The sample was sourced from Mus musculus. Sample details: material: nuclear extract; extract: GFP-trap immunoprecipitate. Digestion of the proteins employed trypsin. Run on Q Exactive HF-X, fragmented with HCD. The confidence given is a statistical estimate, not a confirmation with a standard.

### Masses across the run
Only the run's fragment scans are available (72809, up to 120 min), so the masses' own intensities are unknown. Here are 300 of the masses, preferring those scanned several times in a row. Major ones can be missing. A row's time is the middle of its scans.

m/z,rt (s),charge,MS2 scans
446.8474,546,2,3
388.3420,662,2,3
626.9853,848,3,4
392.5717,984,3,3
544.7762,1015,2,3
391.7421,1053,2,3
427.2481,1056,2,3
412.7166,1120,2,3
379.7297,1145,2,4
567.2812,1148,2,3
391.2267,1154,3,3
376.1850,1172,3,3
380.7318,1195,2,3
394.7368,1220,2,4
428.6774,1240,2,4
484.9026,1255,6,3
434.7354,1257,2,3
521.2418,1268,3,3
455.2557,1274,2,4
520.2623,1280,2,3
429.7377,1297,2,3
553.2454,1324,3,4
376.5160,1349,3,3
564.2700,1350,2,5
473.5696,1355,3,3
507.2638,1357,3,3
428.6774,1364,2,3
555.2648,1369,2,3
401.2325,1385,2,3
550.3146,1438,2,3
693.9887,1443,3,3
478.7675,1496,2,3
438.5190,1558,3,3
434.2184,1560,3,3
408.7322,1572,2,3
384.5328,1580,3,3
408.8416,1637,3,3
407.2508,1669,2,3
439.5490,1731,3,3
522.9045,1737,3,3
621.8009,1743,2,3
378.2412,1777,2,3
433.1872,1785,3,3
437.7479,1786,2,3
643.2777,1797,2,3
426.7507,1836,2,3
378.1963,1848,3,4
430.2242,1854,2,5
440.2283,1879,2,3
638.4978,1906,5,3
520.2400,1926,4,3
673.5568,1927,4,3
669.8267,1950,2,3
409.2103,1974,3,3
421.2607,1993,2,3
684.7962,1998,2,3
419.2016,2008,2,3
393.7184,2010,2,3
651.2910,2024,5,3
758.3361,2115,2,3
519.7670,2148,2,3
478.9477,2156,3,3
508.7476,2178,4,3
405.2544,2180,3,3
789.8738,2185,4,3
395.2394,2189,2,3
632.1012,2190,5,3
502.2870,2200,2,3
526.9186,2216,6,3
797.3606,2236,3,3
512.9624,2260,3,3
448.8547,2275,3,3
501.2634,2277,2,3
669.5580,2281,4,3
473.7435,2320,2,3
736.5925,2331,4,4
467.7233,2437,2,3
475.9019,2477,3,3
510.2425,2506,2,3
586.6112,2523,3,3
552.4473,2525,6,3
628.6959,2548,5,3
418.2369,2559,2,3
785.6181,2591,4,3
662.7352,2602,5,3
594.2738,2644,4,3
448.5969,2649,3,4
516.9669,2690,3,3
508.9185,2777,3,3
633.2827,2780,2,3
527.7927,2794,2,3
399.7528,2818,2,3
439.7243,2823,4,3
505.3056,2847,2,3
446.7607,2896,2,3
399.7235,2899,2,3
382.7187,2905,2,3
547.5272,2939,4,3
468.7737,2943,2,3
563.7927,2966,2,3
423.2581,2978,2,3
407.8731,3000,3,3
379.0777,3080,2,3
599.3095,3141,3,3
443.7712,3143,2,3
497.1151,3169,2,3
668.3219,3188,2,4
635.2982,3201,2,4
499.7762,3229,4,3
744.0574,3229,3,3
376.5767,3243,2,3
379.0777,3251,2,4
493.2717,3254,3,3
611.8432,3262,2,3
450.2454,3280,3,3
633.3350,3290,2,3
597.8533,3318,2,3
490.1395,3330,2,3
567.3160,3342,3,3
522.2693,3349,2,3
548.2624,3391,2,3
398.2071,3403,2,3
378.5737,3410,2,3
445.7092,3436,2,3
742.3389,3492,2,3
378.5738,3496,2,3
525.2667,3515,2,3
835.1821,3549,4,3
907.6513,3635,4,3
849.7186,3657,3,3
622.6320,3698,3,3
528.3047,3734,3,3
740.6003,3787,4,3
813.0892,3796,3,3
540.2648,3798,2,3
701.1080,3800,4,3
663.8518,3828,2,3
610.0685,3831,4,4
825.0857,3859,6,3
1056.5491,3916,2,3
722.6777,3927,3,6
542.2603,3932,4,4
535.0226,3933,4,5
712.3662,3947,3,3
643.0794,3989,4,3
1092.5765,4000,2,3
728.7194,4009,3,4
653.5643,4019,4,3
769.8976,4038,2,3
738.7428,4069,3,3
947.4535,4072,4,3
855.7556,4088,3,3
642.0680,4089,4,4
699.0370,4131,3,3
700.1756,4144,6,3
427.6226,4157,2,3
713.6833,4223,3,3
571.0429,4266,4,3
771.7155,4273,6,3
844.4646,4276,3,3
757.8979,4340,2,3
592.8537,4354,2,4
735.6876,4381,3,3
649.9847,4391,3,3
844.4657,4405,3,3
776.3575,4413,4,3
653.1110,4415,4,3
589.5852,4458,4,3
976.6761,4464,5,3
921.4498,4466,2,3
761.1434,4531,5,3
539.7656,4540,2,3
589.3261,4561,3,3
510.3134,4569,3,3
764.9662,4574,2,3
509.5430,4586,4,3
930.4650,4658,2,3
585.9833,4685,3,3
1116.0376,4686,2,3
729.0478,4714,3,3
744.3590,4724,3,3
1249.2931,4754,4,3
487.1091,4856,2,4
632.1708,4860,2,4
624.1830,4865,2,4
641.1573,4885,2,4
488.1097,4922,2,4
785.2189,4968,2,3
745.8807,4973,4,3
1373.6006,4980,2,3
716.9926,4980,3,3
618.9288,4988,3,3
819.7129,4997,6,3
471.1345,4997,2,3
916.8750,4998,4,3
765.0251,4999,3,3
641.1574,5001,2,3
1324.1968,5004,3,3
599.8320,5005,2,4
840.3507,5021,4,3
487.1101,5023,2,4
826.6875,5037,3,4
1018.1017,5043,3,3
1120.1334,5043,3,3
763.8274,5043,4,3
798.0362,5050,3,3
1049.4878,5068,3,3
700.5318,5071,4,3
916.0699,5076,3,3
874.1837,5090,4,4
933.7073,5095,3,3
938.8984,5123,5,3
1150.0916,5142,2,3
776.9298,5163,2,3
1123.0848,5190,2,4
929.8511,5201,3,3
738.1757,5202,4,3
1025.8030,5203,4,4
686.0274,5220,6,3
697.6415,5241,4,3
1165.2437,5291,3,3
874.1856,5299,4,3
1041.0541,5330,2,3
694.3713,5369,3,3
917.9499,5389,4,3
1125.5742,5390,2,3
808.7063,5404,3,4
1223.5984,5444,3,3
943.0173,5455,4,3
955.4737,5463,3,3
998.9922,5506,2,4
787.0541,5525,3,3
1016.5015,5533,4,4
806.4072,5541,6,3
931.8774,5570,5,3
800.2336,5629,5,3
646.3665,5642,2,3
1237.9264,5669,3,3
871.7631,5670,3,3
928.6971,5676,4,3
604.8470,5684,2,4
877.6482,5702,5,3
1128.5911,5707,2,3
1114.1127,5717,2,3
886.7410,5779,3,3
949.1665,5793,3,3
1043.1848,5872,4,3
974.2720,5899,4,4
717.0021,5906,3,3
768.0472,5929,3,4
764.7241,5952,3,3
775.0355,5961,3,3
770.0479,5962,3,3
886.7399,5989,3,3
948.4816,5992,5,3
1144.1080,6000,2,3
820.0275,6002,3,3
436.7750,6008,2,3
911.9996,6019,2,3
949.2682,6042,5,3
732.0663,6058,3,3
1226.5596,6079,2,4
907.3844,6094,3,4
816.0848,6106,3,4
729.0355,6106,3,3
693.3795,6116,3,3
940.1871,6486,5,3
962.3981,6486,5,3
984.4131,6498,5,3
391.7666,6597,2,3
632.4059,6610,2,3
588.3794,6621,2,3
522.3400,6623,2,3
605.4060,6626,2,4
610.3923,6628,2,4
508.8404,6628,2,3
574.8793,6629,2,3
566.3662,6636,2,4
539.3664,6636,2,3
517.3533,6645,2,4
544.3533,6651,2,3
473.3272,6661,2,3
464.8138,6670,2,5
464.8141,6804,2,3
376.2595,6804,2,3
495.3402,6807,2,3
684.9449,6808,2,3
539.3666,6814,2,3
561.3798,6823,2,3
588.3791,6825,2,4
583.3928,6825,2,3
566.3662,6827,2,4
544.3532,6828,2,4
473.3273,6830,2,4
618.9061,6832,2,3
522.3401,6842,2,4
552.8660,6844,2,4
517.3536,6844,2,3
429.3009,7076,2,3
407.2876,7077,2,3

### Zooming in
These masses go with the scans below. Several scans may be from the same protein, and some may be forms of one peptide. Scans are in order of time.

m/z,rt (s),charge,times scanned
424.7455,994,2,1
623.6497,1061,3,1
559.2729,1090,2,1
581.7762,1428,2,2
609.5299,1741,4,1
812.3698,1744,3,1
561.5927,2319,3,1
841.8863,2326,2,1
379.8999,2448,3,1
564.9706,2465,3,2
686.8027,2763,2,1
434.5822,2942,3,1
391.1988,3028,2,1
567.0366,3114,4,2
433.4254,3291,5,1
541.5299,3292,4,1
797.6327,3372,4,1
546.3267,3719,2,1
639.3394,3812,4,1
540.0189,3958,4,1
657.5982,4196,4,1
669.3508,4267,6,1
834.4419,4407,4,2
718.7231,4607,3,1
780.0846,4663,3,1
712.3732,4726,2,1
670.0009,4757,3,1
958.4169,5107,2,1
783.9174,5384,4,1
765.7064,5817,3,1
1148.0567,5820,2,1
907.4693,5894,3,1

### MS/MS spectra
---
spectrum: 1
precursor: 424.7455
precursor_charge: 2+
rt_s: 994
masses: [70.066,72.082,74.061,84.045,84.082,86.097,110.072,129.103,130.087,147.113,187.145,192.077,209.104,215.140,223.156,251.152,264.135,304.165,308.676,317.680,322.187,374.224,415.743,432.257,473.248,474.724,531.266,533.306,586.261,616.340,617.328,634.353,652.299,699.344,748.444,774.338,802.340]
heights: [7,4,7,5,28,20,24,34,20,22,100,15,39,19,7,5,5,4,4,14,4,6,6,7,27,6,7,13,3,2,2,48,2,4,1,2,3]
Best match: TLTTKER (99%)
Assignments: 74.06 -> a1, 84.05 -> imm E-H2O, 84.08 -> imm K-NH3, 86.10 -> imm L/I, 187.15 -> a2, 215.14 -> b2, 304.17 -> y2, 308.68 -> y5-H2O++, 317.68 -> y5++, 374.22 -> y6++, 415.74 -> precursor-H2O++, 432.26 -> y3, 533.31 -> y4, 616.34 -> y5-H2O, 617.33 -> y5-NH3, 634.35 -> y5

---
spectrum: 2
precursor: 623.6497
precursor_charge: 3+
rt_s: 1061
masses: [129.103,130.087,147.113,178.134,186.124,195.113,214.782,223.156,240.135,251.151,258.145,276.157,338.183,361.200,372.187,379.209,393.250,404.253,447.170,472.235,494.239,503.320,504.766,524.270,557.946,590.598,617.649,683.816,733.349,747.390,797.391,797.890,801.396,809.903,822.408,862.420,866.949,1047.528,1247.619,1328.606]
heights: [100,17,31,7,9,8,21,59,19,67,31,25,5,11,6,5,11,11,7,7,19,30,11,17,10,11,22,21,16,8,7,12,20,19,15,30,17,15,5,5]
Best match: HLQDKAEGKDEDVKEK (99%)
Assignments: 129.10 -> y1-H2O, 130.09 -> y1-NH3, 147.11 -> y1, 186.12 -> internal GK, 223.16 -> a2, 251.15 -> b2, 258.15 -> y2-H2O, 276.16 -> y2, 338.18 -> b6-H2O++, 361.20 -> b3-H2O, 372.19 -> internal QDK, 379.21 -> b3, 404.25 -> y3, 494.24 -> b4, 503.32 -> y4, 524.27 -> y9++, 617.65 -> precursor-H2O+++, 683.82 -> b12++, 733.35 -> b13++, 747.39 -> y6, 797.39 -> b14++, 797.89 -> b14++ isotope, 801.40 -> y14-NH3++, 809.90 -> y14++, 822.41 -> b7, 862.42 -> y7, 1047.53 -> y9, 1247.62 -> y11

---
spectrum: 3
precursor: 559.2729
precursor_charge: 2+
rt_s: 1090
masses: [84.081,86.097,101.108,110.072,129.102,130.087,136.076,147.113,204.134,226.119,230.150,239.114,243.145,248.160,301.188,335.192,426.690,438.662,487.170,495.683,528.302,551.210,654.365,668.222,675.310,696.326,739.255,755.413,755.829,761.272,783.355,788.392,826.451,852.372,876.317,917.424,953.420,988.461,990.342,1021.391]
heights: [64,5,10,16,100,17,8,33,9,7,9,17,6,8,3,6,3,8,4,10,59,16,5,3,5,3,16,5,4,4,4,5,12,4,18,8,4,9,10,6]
Best match: HRESWSSTK (98%)
Assignments: 84.08 -> imm K-NH3, 101.11 -> imm K, 110.07 -> imm H, 129.10 -> y1-H2O, 130.09 -> y1-NH3, 147.11 -> y1, 230.15 -> y2-H2O, 248.16 -> y2, 335.19 -> y3, 426.69 -> b7-H2O++, 696.33 -> b5, 783.36 -> b6, 852.37 -> b7-H2O, 953.42 -> b8-H2O

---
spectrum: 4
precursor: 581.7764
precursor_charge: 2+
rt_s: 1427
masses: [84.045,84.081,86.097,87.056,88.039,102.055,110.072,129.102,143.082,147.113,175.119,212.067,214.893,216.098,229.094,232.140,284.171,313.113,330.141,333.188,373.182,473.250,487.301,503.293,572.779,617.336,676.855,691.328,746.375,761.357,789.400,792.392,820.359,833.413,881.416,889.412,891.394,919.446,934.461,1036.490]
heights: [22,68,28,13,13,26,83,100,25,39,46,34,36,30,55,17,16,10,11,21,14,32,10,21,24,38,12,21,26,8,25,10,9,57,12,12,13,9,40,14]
Best match: NNTSENGLTGR (99%)
Assignments: 84.05 -> imm E-H2O, 86.10 -> imm L/I, 87.06 -> a1, 102.06 -> imm E, 175.12 -> y1, 212.07 -> b2-NH3, 216.10 -> internal NT, 229.09 -> b2, 232.14 -> y2, 313.11 -> b3-NH3, 330.14 -> b3, 333.19 -> y3, 503.29 -> y5, 617.34 -> y6, 746.38 -> y7, 833.41 -> y8, 934.46 -> y9

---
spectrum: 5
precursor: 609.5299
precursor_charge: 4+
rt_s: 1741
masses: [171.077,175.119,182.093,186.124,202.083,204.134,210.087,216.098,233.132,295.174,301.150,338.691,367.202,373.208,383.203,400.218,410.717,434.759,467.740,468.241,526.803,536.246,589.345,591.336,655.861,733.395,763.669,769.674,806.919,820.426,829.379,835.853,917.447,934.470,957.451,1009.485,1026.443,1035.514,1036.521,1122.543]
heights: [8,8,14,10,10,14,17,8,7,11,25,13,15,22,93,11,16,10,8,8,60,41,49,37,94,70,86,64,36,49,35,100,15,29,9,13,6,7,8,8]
Best match: SGGQVRDEYREDYDAGRGGYGK (90%)
Assignments: 186.12 -> y2-H2O, 202.08 -> b3, 204.13 -> y2, 383.20 -> y8++, 536.25 -> y14+++, 763.67 -> b21+++, 829.38 -> b8, 835.85 -> b14++, 1026.44 -> b19-NH3++

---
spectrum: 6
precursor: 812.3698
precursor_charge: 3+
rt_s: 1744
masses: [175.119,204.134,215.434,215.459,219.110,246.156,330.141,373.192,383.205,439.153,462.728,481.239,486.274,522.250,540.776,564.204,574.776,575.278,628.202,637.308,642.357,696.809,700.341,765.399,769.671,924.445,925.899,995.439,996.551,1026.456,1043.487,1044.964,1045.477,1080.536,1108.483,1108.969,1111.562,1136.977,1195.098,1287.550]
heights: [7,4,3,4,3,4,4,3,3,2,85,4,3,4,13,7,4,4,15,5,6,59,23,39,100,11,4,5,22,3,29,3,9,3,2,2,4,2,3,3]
Best match: SGGQVRDEYREDYDAGRGGYGK (90%)
Assignments: 204.13 -> y2, 330.14 -> b4, 383.21 -> y8++, 481.24 -> y5, 522.25 -> y10++, 574.78 -> b10++, 575.28 -> b10++ isotope, 696.81 -> b12++, 700.34 -> b7, 765.40 -> y8, 925.90 -> y16++, 995.44 -> y17-NH3++, 1026.46 -> y10-NH3, 1043.49 -> y10, 1044.96 -> y18-NH3++, 1287.55 -> y12

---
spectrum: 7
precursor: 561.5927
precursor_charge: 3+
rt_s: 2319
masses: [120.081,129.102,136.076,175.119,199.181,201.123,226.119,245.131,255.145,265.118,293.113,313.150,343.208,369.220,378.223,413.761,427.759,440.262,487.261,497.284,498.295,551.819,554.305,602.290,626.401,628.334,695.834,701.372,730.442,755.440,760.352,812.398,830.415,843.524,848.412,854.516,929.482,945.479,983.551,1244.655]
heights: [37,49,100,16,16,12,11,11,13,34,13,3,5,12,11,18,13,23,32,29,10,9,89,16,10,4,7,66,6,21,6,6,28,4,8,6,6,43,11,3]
Best match: YEDSDKPFVDGPASR (99%)
Assignments: 120.08 -> imm F, 136.08 -> imm Y, 175.12 -> y1, 226.12 -> internal GPA, 245.13 -> internal PF, 265.12 -> a2, 293.11 -> b2, 313.15 -> internal GPAS, 487.26 -> y5, 602.29 -> y6, 695.83 -> y13++, 760.35 -> y14++, 830.42 -> y8-H2O, 945.48 -> y9

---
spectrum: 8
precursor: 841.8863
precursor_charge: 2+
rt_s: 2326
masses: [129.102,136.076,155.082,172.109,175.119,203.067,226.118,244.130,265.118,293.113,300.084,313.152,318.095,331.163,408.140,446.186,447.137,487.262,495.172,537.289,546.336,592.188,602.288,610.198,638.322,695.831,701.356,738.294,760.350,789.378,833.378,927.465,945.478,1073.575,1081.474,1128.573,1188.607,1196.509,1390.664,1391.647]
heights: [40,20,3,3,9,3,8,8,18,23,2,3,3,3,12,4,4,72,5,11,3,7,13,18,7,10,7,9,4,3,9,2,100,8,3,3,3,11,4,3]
Same neutral mass as scan 7, in a different charge state and at about the same time. The peaks in common include that scan's b2, y1, y5, y6, y9, y13++ and y14++.
Best match: YEDSDKPFVDGPASR (99%)
Assignments: 136.08 -> imm Y, 155.08 -> internal GP, 175.12 -> y1, 203.07 -> internal DS, 226.12 -> internal GPA, 244.13 -> internal DK, 265.12 -> a2, 293.11 -> b2, 300.08 -> internal DSD-H2O, 313.15 -> internal GPAS, 318.10 -> internal DSD, 331.16 -> internal SDK, 408.14 -> b3, 446.19 -> internal DSDK, 447.14 -> internal EDSD, 487.26 -> y5, 495.17 -> b4, 537.29 -> y10++, 592.19 -> b5-H2O, 602.29 -> y6, 610.20 -> b5, 638.32 -> y12++, 695.83 -> y13++, 701.36 -> y7, 738.29 -> b6, 760.35 -> y14++, 833.38 -> precursor-NH3++, 927.47 -> y9-H2O, 945.48 -> y9, 1073.58 -> y10, 1081.47 -> b9, 1188.61 -> y11, 1196.51 -> b10, 1390.66 -> y13

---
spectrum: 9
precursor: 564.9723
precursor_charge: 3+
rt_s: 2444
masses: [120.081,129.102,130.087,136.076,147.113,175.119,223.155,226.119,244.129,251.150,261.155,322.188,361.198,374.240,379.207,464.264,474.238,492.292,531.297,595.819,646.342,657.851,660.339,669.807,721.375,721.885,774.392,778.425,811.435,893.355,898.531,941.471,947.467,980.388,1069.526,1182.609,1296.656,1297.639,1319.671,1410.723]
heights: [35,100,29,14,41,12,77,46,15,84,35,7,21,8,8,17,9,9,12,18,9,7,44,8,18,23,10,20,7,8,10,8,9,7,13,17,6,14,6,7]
Best match: no peptide assigned

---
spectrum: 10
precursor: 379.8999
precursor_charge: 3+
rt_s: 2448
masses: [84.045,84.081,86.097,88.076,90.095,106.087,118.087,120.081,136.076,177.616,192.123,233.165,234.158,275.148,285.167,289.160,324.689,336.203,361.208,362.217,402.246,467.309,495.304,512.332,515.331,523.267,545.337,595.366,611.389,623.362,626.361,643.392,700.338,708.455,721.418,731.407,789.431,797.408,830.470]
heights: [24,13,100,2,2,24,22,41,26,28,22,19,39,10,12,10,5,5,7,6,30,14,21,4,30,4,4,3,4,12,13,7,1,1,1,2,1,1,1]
Best match: ARGPIQILNR (99%)
Assignments: 84.05 -> imm Q-NH3, 86.10 -> imm L/I, 285.17 -> b3, 289.16 -> y2, 402.25 -> y3, 467.31 -> a5, 495.30 -> b5, 515.33 -> y4, 595.37 -> a6, 623.36 -> b6, 626.36 -> y5-NH3, 643.39 -> y5

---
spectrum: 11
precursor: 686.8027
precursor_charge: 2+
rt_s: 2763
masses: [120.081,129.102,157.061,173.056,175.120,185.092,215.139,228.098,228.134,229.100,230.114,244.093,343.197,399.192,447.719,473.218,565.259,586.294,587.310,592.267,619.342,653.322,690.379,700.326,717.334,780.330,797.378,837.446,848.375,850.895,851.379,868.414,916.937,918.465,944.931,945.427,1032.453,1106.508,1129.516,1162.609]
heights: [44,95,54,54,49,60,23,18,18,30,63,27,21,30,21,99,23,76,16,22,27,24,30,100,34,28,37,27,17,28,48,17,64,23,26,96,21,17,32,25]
Best match: DGAPSPMMPNEAR (99%)
Assignments: 173.06 -> b2, 175.12 -> y1, 244.09 -> b3, 473.22 -> y8++, 565.26 -> y10++, 586.29 -> y5, 592.27 -> y11-NH3++, 717.33 -> y6, 848.38 -> y7, 945.43 -> y8, 1032.45 -> y9, 1129.52 -> y10
Looks chimeric with: IERGEDPPPDIFAAADSKK, charge 3, m/z 686.02; its peaks: 619.34 -> y6, 690.38 -> y7, 700.33 -> b6, 797.38 -> b7, 837.45 -> y8, 1106.51 -> b10, 1162.61 -> y11

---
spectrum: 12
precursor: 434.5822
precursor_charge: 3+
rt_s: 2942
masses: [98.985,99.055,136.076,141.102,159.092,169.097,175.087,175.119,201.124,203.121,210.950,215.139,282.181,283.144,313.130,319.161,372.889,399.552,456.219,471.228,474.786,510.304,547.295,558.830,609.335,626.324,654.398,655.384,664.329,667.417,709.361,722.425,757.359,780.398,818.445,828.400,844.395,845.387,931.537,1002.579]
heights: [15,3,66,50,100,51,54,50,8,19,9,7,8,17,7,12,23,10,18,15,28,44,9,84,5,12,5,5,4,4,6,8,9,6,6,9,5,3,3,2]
Best match: ANPALYVLRER (90%)
Assignments: 136.08 -> imm Y, 175.12 -> y1, 282.18 -> internal PAL, 283.14 -> b3, 372.89 -> y9+++, 474.79 -> y7++, 510.30 -> y8++, 558.83 -> y9++, 654.40 -> y5-H2O, 655.38 -> y5-NH3, 818.45 -> y6-NH3, 931.54 -> y7-NH3, 1002.58 -> y8-NH3
Looks chimeric with: DGWPAM[Oxidation]GIHGDK, charge 3, m/z 433.86; its peaks: 319.16 -> y3, 456.22 -> y4, 626.32 -> y6, 844.40 -> y8

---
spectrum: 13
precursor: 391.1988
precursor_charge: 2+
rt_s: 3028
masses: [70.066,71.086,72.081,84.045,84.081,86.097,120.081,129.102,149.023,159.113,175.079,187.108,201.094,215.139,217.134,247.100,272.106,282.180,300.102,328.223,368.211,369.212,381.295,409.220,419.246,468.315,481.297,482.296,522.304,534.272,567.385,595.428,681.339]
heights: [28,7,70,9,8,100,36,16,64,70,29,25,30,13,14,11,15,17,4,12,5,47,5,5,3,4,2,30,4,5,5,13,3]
Best match: no peptide assigned

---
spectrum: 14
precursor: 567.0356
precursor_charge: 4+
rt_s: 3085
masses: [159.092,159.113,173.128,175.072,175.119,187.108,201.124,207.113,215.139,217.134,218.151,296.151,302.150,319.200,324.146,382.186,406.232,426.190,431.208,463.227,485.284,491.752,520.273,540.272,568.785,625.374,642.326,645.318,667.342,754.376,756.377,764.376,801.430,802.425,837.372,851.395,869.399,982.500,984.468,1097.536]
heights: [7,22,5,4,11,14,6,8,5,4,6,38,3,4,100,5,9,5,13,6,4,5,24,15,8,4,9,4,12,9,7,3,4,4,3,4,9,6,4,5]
Best match: SVLNKESHSPFGLDSFNSTAK (99%)
Assignments: 159.11 -> a2, 187.11 -> b2, 201.12 -> y2-NH3, 218.15 -> y2, 302.15 -> internal PFG, 319.20 -> y3, 406.23 -> y4, 426.19 -> y8-H2O++, 491.75 -> b9++, 520.27 -> y5, 540.27 -> b10++, 642.33 -> b12++, 667.34 -> y6, 754.38 -> y7, 756.38 -> b14++, 851.40 -> y8-H2O, 869.40 -> y8, 982.50 -> b9

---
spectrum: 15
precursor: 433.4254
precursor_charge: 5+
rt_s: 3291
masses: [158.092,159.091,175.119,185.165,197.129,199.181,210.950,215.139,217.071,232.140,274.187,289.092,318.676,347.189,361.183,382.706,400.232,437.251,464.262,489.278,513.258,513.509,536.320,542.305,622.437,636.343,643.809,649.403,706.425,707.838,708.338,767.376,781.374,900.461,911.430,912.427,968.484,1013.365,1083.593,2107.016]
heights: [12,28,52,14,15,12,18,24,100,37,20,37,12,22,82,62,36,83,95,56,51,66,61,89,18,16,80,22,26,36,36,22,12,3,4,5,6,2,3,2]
Best match: LDDRIIRTDWDAGFKEGR (90%)
Assignments: 158.09 -> y1-NH3, 159.09 -> imm W, 175.12 -> y1, 232.14 -> y2, 318.68 -> y5++, 347.19 -> y6++, 361.18 -> y3, 382.71 -> y7++, 489.28 -> y4, 636.34 -> y5, 767.38 -> y13-NH3++

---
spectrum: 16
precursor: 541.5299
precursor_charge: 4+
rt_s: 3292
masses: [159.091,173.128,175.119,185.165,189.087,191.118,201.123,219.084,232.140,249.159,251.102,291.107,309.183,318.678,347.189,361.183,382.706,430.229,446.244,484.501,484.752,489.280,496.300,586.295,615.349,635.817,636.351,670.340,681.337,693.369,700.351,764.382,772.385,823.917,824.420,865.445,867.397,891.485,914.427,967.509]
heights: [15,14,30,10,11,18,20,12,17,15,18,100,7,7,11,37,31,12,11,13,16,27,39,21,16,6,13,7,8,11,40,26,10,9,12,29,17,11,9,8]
The same neutral mass as scan 15, in a different charge state and at about the same time. The peaks in common include that scan's y1, y2, y3, y4, y5, y5++, y6++ and y7++.
Best match: LDDRIIRTDWDAGFKEGR (90%)
Assignments: 159.09 -> imm W, 175.12 -> y1, 201.12 -> a2, 232.14 -> y2, 318.68 -> y5++, 347.19 -> y6++, 361.18 -> y3, 382.71 -> y7++, 484.50 -> y16++++, 484.75 -> y16++++ isotope, 489.28 -> y4, 636.35 -> y5, 693.37 -> y6, 700.35 -> b11++, 764.38 -> b13++, 823.92 -> y14-NH3++, 824.42 -> y14-NH3++ isotope

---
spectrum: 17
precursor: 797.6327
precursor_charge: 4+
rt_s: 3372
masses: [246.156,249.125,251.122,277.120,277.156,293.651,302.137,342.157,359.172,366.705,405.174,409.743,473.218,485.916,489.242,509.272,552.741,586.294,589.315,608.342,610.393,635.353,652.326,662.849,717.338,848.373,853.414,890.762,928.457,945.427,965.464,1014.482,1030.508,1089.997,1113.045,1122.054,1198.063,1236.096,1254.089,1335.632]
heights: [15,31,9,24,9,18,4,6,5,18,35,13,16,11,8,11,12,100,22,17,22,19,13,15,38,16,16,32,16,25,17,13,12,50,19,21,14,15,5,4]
Relative to scan 11, the neutral mass is about 1814.91 Da heavier. Shared peaks include scan 11's y5, y6, y7, y8 and y8++.
Best match: FEQIYLSKPTHWERDGAPSPMMPNEAR (90%)
Assignments: 246.16 -> y2, 249.13 -> a2, 277.12 -> b2, 277.16 -> internal IY, 293.65 -> y5++, 359.17 -> y6++, 405.17 -> b3, 473.22 -> y8++, 489.24 -> y4, 586.29 -> y5, 717.34 -> y6, 848.37 -> y7, 890.76 -> y23+++, 928.46 -> y24+++, 945.43 -> y8, 1090.00 -> y19++, 1113.05 -> b19-H2O++, 1122.05 -> b19++, 1236.10 -> b21++, 1254.09 -> y22++, 1335.63 -> y23++

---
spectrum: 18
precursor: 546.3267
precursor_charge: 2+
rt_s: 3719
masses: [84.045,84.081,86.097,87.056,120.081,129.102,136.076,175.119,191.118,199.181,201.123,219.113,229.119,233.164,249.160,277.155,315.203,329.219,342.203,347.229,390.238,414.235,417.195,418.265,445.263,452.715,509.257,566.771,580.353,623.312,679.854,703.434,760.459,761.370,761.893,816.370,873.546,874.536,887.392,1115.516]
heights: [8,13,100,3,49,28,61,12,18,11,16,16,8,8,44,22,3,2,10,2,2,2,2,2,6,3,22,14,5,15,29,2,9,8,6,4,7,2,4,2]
Best match: FALGSVVAVTK (99%)
Assignments: 84.08 -> imm K-NH3, 86.10 -> imm L/I, 120.08 -> imm F, 129.10 -> y1-H2O, 191.12 -> a2, 219.11 -> b2, 329.22 -> y3-H2O, 347.23 -> y3, 418.27 -> y4, 703.43 -> y7, 760.46 -> y8, 873.55 -> y9

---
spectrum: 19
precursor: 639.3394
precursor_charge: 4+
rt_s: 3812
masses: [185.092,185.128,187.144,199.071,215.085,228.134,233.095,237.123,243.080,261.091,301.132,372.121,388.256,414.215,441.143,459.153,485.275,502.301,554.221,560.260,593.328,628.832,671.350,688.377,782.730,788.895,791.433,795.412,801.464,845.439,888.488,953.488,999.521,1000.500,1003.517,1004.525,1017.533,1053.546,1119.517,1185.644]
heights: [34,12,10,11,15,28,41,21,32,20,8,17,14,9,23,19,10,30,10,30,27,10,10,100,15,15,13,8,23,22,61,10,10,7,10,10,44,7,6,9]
Best match: ALTYNDLIQAQKEISAHNQQLR (60%)
Assignments: 185.13 -> b2, 671.35 -> b12-H2O++, 795.41 -> y6, 953.49 -> y8, 1053.55 -> y18++

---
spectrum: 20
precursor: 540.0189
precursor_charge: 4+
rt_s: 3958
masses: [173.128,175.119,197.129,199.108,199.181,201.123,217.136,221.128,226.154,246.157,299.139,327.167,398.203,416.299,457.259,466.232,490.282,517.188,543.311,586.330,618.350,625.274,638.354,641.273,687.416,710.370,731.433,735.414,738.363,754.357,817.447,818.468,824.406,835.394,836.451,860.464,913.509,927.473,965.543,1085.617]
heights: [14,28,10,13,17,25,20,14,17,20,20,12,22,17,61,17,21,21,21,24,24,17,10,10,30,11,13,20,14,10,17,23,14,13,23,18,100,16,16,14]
Best match: AAVMHDILDM[Oxidation]MPEGIKQNK (35%); alternatively AAVMHDILDMM[Oxidation]PEGIKQNK (35%); alternatively AAVM[Oxidation]HDILDMMPEGIKQNK (20%)
The peaks do not settle the modification site.
Assignments under the best match: 457.26 -> y8++, 625.27 -> b6, 687.42 -> y6, 710.37 -> a7, 738.36 -> b7, 824.41 -> y14++, 913.51 -> y8

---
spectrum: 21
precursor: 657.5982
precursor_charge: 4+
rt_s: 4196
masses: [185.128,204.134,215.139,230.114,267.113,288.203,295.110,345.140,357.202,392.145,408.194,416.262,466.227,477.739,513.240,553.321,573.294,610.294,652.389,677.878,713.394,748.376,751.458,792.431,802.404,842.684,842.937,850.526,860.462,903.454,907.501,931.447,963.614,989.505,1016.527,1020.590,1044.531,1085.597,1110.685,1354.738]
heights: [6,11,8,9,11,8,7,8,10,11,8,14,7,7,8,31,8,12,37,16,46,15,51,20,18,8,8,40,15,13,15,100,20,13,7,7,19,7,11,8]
Best match: TSERLASGEITQDEFLVVVHQIR (99%)
Assignments: 185.13 -> internal LA, 215.14 -> internal IT, 230.11 -> internal TQ, 288.20 -> y2, 345.14 -> internal TQD, 392.15 -> internal DEF, 416.26 -> y3, 466.23 -> b9++, 553.32 -> y4, 573.29 -> b11++, 652.39 -> y5, 677.88 -> y11++, 751.46 -> y6, 792.43 -> y13++, 802.40 -> b8, 850.53 -> y7, 903.45 -> a9, 931.45 -> b9, 963.61 -> y8, 1044.53 -> b10, 1110.69 -> y9, 1354.74 -> y11

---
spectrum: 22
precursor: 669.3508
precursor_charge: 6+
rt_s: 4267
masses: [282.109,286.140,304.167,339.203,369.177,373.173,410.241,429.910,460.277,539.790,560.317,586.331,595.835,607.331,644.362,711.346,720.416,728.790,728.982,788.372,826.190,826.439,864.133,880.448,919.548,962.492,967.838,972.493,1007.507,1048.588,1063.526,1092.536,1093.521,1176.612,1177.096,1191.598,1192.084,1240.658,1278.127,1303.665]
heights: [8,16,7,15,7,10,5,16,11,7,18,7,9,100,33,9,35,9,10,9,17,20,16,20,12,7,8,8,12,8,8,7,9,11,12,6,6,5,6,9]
Best match: AVDSPLQAGSALSHSPLFSFRPSLEEPAAEAKLPTHPR (90%)
Assignments: 286.14 -> b3, 304.17 -> y5++, 339.20 -> internal PLQ, 369.18 -> internal EPAA, 373.17 -> b4, 410.24 -> internal PLQA, 429.91 -> y12+++, 460.28 -> y8++, 560.32 -> y10++, 595.84 -> y11++, 607.33 -> y5, 644.36 -> y12++, 720.42 -> y6, 864.13 -> y23+++, 919.55 -> y8, 967.84 -> y26+++, 1048.59 -> y9, 1177.10 -> b23++

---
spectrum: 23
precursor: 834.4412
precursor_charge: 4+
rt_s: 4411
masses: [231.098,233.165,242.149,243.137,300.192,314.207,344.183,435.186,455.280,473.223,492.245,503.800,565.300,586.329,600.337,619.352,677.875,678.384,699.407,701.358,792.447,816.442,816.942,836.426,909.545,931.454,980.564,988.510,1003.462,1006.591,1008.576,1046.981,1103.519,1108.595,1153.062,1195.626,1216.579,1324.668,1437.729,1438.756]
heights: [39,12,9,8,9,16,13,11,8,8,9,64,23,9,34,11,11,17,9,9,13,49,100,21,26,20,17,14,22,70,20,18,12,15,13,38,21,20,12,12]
Best match: FLNKSPDEPSTPGTVVSSPSISTPPIVPDIQK (60%)
Assignments: 233.17 -> a2, 243.14 -> y4-H2O++, 300.19 -> internal TVV, 455.28 -> y8++, 503.80 -> y9++, 600.34 -> y5, 699.41 -> y6, 909.55 -> y8, 931.45 -> b8, 1006.59 -> y9, 1216.58 -> b11, 1324.67 -> y26++

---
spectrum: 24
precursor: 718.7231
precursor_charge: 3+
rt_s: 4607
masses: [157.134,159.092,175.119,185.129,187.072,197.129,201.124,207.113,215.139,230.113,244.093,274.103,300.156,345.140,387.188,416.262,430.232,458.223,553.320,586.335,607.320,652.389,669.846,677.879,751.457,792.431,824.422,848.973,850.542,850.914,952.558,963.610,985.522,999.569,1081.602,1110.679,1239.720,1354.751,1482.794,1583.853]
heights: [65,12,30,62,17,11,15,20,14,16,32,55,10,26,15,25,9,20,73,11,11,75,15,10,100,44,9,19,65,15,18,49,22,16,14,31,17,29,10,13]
Relative to scan 21, the neutral mass is about 473.22 Da lighter. Recurring here: scan 21's y4, y5, y6, y8, y9, y11, y11++ and y13++. Shifted by that mass: scan 21's b9 to 458.22 (b5 here).
Best match: LASGEITQDEFLVVVHQIR (99%)
Assignments: 157.13 -> a2, 175.12 -> y1, 185.13 -> b2, 187.07 -> internal GE, 197.13 -> internal IT-H2O, 215.14 -> internal IT, 230.11 -> internal TQ, 244.09 -> internal QD, 274.10 -> internal SGE, 300.16 -> internal GEI, 345.14 -> internal TQD, 387.19 -> internal SGEI, 416.26 -> y3, 430.23 -> a5, 458.22 -> b5, 553.32 -> y4, 652.39 -> y5, 677.88 -> y11++, 751.46 -> y6, 792.43 -> y13++, 848.97 -> y14++, 963.61 -> y8, 985.52 -> y17++, 1110.68 -> y9, 1239.72 -> y10, 1354.75 -> y11, 1583.85 -> y13

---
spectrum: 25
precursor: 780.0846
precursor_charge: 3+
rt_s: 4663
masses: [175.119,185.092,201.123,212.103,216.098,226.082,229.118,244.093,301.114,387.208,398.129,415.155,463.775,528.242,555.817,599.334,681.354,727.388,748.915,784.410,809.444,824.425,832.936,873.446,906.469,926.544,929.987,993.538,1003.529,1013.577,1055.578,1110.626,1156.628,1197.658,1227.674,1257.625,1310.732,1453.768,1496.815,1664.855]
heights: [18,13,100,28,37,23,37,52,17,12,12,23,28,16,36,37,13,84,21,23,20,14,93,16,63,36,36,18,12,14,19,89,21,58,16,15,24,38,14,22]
Best match: DLENTGLVWLSPSPSTLQKPR (90%)
Assignments: 175.12 -> y1, 185.09 -> internal SP, 201.12 -> a2, 216.10 -> internal NT, 229.12 -> b2, 463.78 -> y8++, 555.82 -> y10++, 599.33 -> y11++, 748.92 -> y13++, 926.54 -> y8, 1013.58 -> y9, 1055.58 -> y19++, 1110.63 -> y10, 1197.66 -> y11, 1310.73 -> y12, 1496.82 -> y13
Looks chimeric with: NEGNIFPNPEATFVKEITYR, charge 3, m/z 780.39; its peaks: 244.09 -> b2, 301.11 -> b3, 415.16 -> b4, 528.24 -> b5, 681.35 -> y5, 1227.67 -> y10, 1453.77 -> y12, 1664.86 -> y14

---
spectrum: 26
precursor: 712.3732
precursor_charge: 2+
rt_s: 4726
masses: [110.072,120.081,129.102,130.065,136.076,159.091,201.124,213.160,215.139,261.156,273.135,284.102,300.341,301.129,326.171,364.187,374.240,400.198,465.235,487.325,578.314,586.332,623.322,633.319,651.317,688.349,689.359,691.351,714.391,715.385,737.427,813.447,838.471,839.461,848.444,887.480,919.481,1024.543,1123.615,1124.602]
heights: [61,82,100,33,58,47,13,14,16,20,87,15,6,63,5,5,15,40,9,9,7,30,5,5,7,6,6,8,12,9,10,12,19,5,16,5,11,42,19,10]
Best match: NWVWTSYIINK (99%)
Assignments: 129.10 -> y1-H2O, 136.08 -> imm Y, 159.09 -> imm W, 261.16 -> y2, 273.14 -> a2, 284.10 -> b2-NH3, 301.13 -> b2, 364.19 -> internal SYI, 374.24 -> y3, 400.20 -> b3, 465.24 -> internal TSYI, 487.33 -> y4, 737.43 -> y6, 838.47 -> y7, 1024.54 -> y8, 1123.62 -> y9

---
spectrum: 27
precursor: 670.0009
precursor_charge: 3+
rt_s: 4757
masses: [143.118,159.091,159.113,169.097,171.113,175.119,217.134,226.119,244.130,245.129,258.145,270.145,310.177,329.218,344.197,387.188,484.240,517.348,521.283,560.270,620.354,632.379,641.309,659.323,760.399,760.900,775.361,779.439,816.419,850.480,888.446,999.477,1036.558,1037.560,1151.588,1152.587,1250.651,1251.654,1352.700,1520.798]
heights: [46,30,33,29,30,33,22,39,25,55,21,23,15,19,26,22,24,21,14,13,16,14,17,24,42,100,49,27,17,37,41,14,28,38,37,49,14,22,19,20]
Best match: AVPFVPMSYQLSQSYYK (90%)
Assignments: 143.12 -> a2, 171.11 -> b2, 310.18 -> y2, 560.27 -> y4, 775.36 -> y6, 888.45 -> y7, 999.48 -> y8-NH3

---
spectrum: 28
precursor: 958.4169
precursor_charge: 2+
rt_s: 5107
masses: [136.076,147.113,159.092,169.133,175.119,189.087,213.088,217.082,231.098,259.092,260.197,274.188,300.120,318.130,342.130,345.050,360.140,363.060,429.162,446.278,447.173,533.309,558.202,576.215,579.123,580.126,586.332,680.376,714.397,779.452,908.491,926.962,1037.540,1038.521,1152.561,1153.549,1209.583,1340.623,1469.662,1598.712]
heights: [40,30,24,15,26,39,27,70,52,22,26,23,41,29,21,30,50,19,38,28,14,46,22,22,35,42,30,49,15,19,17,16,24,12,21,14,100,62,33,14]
Best match: SETEEMGDEEVFSWLK (99%)
Assignments: 147.11 -> y1, 159.09 -> imm W, 189.09 -> a2, 213.09 -> internal ET-H2O, 217.08 -> b2, 231.10 -> internal ET, 259.09 -> internal EE, 260.20 -> y2, 300.12 -> b3-H2O, 318.13 -> b3, 342.13 -> internal ETE-H2O, 360.14 -> internal ETE, 429.16 -> b4-H2O, 446.28 -> y3, 447.17 -> b4, 533.31 -> y4, 558.20 -> b5-H2O, 576.22 -> b5, 680.38 -> y5, 779.45 -> y6, 908.49 -> y7, 1037.54 -> y8, 1152.56 -> y9, 1209.58 -> y10, 1340.62 -> y11, 1469.66 -> y12, 1598.71 -> y13

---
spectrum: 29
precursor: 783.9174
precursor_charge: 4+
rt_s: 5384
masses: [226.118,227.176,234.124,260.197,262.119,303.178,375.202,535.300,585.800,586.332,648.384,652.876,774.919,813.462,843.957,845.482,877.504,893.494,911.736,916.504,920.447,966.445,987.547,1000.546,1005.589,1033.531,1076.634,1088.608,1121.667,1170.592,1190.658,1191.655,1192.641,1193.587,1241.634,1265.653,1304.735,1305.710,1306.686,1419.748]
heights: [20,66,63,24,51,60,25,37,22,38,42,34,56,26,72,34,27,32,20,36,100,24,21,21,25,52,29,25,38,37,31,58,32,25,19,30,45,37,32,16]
Best match: LLIPERDPLEEIAENSPQTAANSAAELLK (90%)
Assignments: 227.18 -> b2, 260.20 -> y2, 845.48 -> y8, 916.50 -> y9, 987.55 -> y10, 1088.61 -> y11, 1305.71 -> b11

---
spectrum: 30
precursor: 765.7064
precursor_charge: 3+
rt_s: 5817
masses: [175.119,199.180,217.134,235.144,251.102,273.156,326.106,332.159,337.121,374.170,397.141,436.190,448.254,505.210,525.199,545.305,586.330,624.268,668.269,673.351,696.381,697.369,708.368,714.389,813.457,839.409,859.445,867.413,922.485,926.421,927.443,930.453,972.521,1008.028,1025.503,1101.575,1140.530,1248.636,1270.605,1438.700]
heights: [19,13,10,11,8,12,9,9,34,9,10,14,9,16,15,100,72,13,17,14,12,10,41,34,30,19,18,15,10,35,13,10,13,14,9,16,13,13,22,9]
Best match: [Acetyl]-MYVSYLLDKDVSMYPSSVR (99%)
Assignments: 175.12 -> y1, 251.10 -> internal SY, 273.16 -> y5++, 337.12 -> b2, 436.19 -> b3, 448.25 -> y4, 505.21 -> b4-H2O, 545.31 -> y5, 668.27 -> b5-H2O, 708.37 -> y6, 839.41 -> y7, 1025.50 -> y9, 1140.53 -> y10, 1270.61 -> b10, 1438.70 -> b12-H2O

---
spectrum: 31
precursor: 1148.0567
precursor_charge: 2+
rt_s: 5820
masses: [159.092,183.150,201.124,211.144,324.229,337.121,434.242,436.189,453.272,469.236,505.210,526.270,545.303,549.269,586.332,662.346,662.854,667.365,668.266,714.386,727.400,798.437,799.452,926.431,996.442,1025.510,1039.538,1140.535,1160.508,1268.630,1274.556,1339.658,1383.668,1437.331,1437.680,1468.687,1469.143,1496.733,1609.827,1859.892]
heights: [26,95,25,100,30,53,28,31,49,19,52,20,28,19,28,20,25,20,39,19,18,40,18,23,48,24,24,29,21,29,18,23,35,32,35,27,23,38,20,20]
The same neutral mass as scan 30, in a different charge state and at about the same time. Recurring here: that scan's b2, b3, y5, y9 and y10.
Best match: [Acetyl]-MYVSYLLDKDVSMYPSSVR (99%)
Assignments: 337.12 -> b2, 436.19 -> b3, 505.21 -> b4-H2O, 545.30 -> y5, 668.27 -> b5-H2O, 926.43 -> y8, 1025.51 -> y9, 1140.54 -> y10, 1268.63 -> y11, 1383.67 -> y12, 1496.73 -> y13, 1609.83 -> y14

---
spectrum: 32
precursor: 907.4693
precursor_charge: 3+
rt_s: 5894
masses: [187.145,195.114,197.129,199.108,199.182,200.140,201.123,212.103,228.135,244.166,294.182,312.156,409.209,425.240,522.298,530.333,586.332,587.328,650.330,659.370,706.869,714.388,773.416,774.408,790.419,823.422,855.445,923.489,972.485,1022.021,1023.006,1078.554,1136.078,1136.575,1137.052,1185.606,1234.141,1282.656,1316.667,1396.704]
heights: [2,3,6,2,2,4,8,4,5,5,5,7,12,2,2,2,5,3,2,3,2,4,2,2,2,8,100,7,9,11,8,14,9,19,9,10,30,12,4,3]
Best match: GVPPVDIVFERDMLTQTYELIER (99%)
Assignments: 294.18 -> internal VPP, 312.16 -> internal PVD, 409.21 -> internal PPVD, 425.24 -> internal PVDI, 522.30 -> internal PPVDI, 530.33 -> y4, 659.37 -> y5, 855.45 -> y21+++, 923.49 -> y7, 972.49 -> y15++, 1022.02 -> y16++, 1023.01 -> b18-NH3++, 1078.55 -> y17++, 1136.08 -> y18++, 1136.58 -> y18++ isotope, 1185.61 -> y19++, 1234.14 -> y20++, 1282.66 -> y21++, 1396.70 -> y11

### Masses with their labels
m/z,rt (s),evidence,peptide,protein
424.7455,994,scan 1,TLTTKER,Prpf8
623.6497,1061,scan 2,HLQDKAEGKDEDVKEK,Pcf11
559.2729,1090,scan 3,HRESWSSTK,Pcf11
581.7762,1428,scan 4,NNTSENGLTGR,Gtf3c1
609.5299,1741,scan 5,SGGQVRDEYREDYDAGRGGYGK,Ncbp2
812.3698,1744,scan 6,SGGQVRDEYREDYDAGRGGYGK,Ncbp2
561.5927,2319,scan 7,YEDSDKPFVDGPASR,Pcf11
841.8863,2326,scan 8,YEDSDKPFVDGPASR,Pcf11
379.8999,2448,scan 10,ARGPIQILNR,Polr2b
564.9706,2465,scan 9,unassigned,-
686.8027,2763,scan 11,DGAPSPMMPNEAR,Polr2b
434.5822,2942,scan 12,ANPALYVLRER,Prpf8
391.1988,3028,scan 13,unassigned,-
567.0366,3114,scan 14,SVLNKESHSPFGLDSFNSTAK,Kdm3b
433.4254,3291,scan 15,LDDRIIRTDWDAGFKEGR,Ncbp2
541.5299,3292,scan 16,LDDRIIRTDWDAGFKEGR,Ncbp2
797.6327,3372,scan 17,FEQIYLSKPTHWERDGAPSPMMPNEAR,Polr2b
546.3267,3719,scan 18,FALGSVVAVTK,Exosc10
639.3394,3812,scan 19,ALTYNDLIQAQKEISAHNQQLR (uncertain),"Dot1l, if the peptide is right"
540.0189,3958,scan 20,AAVMHDILDM[Oxidation]MPEGIKQNK (site uncertain),Prpf8
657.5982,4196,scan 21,TSERLASGEITQDEFLVVVHQIR,Pcf11
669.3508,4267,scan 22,AVDSPLQAGSALSHSPLFSFRPSLEEPAAEAKLPTHPR,Dot1l
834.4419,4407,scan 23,FLNKSPDEPSTPGTVVSSPSISTPPIVPDIQK (uncertain),"Pcf11, if the peptide is right"
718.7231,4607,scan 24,LASGEITQDEFLVVVHQIR,Pcf11
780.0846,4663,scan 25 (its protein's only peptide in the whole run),DLENTGLVWLSPSPSTLQKPR,Cdca2 (rests on one peptide)
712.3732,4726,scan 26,NWVWTSYIINK,Gtf3c1
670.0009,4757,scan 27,AVPFVPMSYQLSQSYYK,Gtf3c1
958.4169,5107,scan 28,SETEEMGDEEVFSWLK,Kdm3b
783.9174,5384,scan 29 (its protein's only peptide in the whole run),LLIPERDPLEEIAENSPQTAANSAAELLK,Tns3 (rests on one peptide)
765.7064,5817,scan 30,[Acetyl]-MYVSYLLDKDVSMYPSSVR,Cdx2
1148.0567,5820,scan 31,[Acetyl]-MYVSYLLDKDVSMYPSSVR,Cdx2
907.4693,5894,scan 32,GVPPVDIVFERDMLTQTYELIER,Gtf3c1

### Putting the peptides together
- Scans 1, 12 and 20: 3 peptides of Pre-mRNA-processing-splicing factor 8 (Prpf8, Q99PV0). These scans cover residues 529-535, 687-705 and 1736-1746 of its 2335 residues.
- Scans 2, 3, 7, 8, 21 and 24: 5 peptides of Pre-mRNA cleavage complex 2 protein Pcf11 (Pcf11, G3X9Z4). These scans cover residues 408-423, 622-630, 668-690 and 718-732 of its 1553 residues. Scan 23 may belong here too.
- Scans 4, 26, 27 and 32: 4 peptides of General transcription factor 3C polypeptide 1 (Gtf3c1, Q8K284). These scans cover residues 359-381, 1125-1135, 1139-1149 and 1487-1503 of its 2101 residues.
- Scans 5, 6, 15 and 16: 2 peptides of Nuclear cap-binding protein subunit 2 (Ncbp2, Q9CQ49). These scans cover residues 106-123 and 130-151 of its 156 residues.
- Scans 10, 11 and 17: 3 peptides of DNA-directed RNA polymerase II subunit RPB2 (Polr2b, Q8CFI7). These scans cover residues 88-114 and 1063-1072 of its 1174 residues.
- Scans 14 and 28: 2 peptides of Lysine-specific demethylase 3B (Kdm3b, Q6ZPY7). These scans cover residues 1067-1082 and 1246-1266 of its 1762 residues.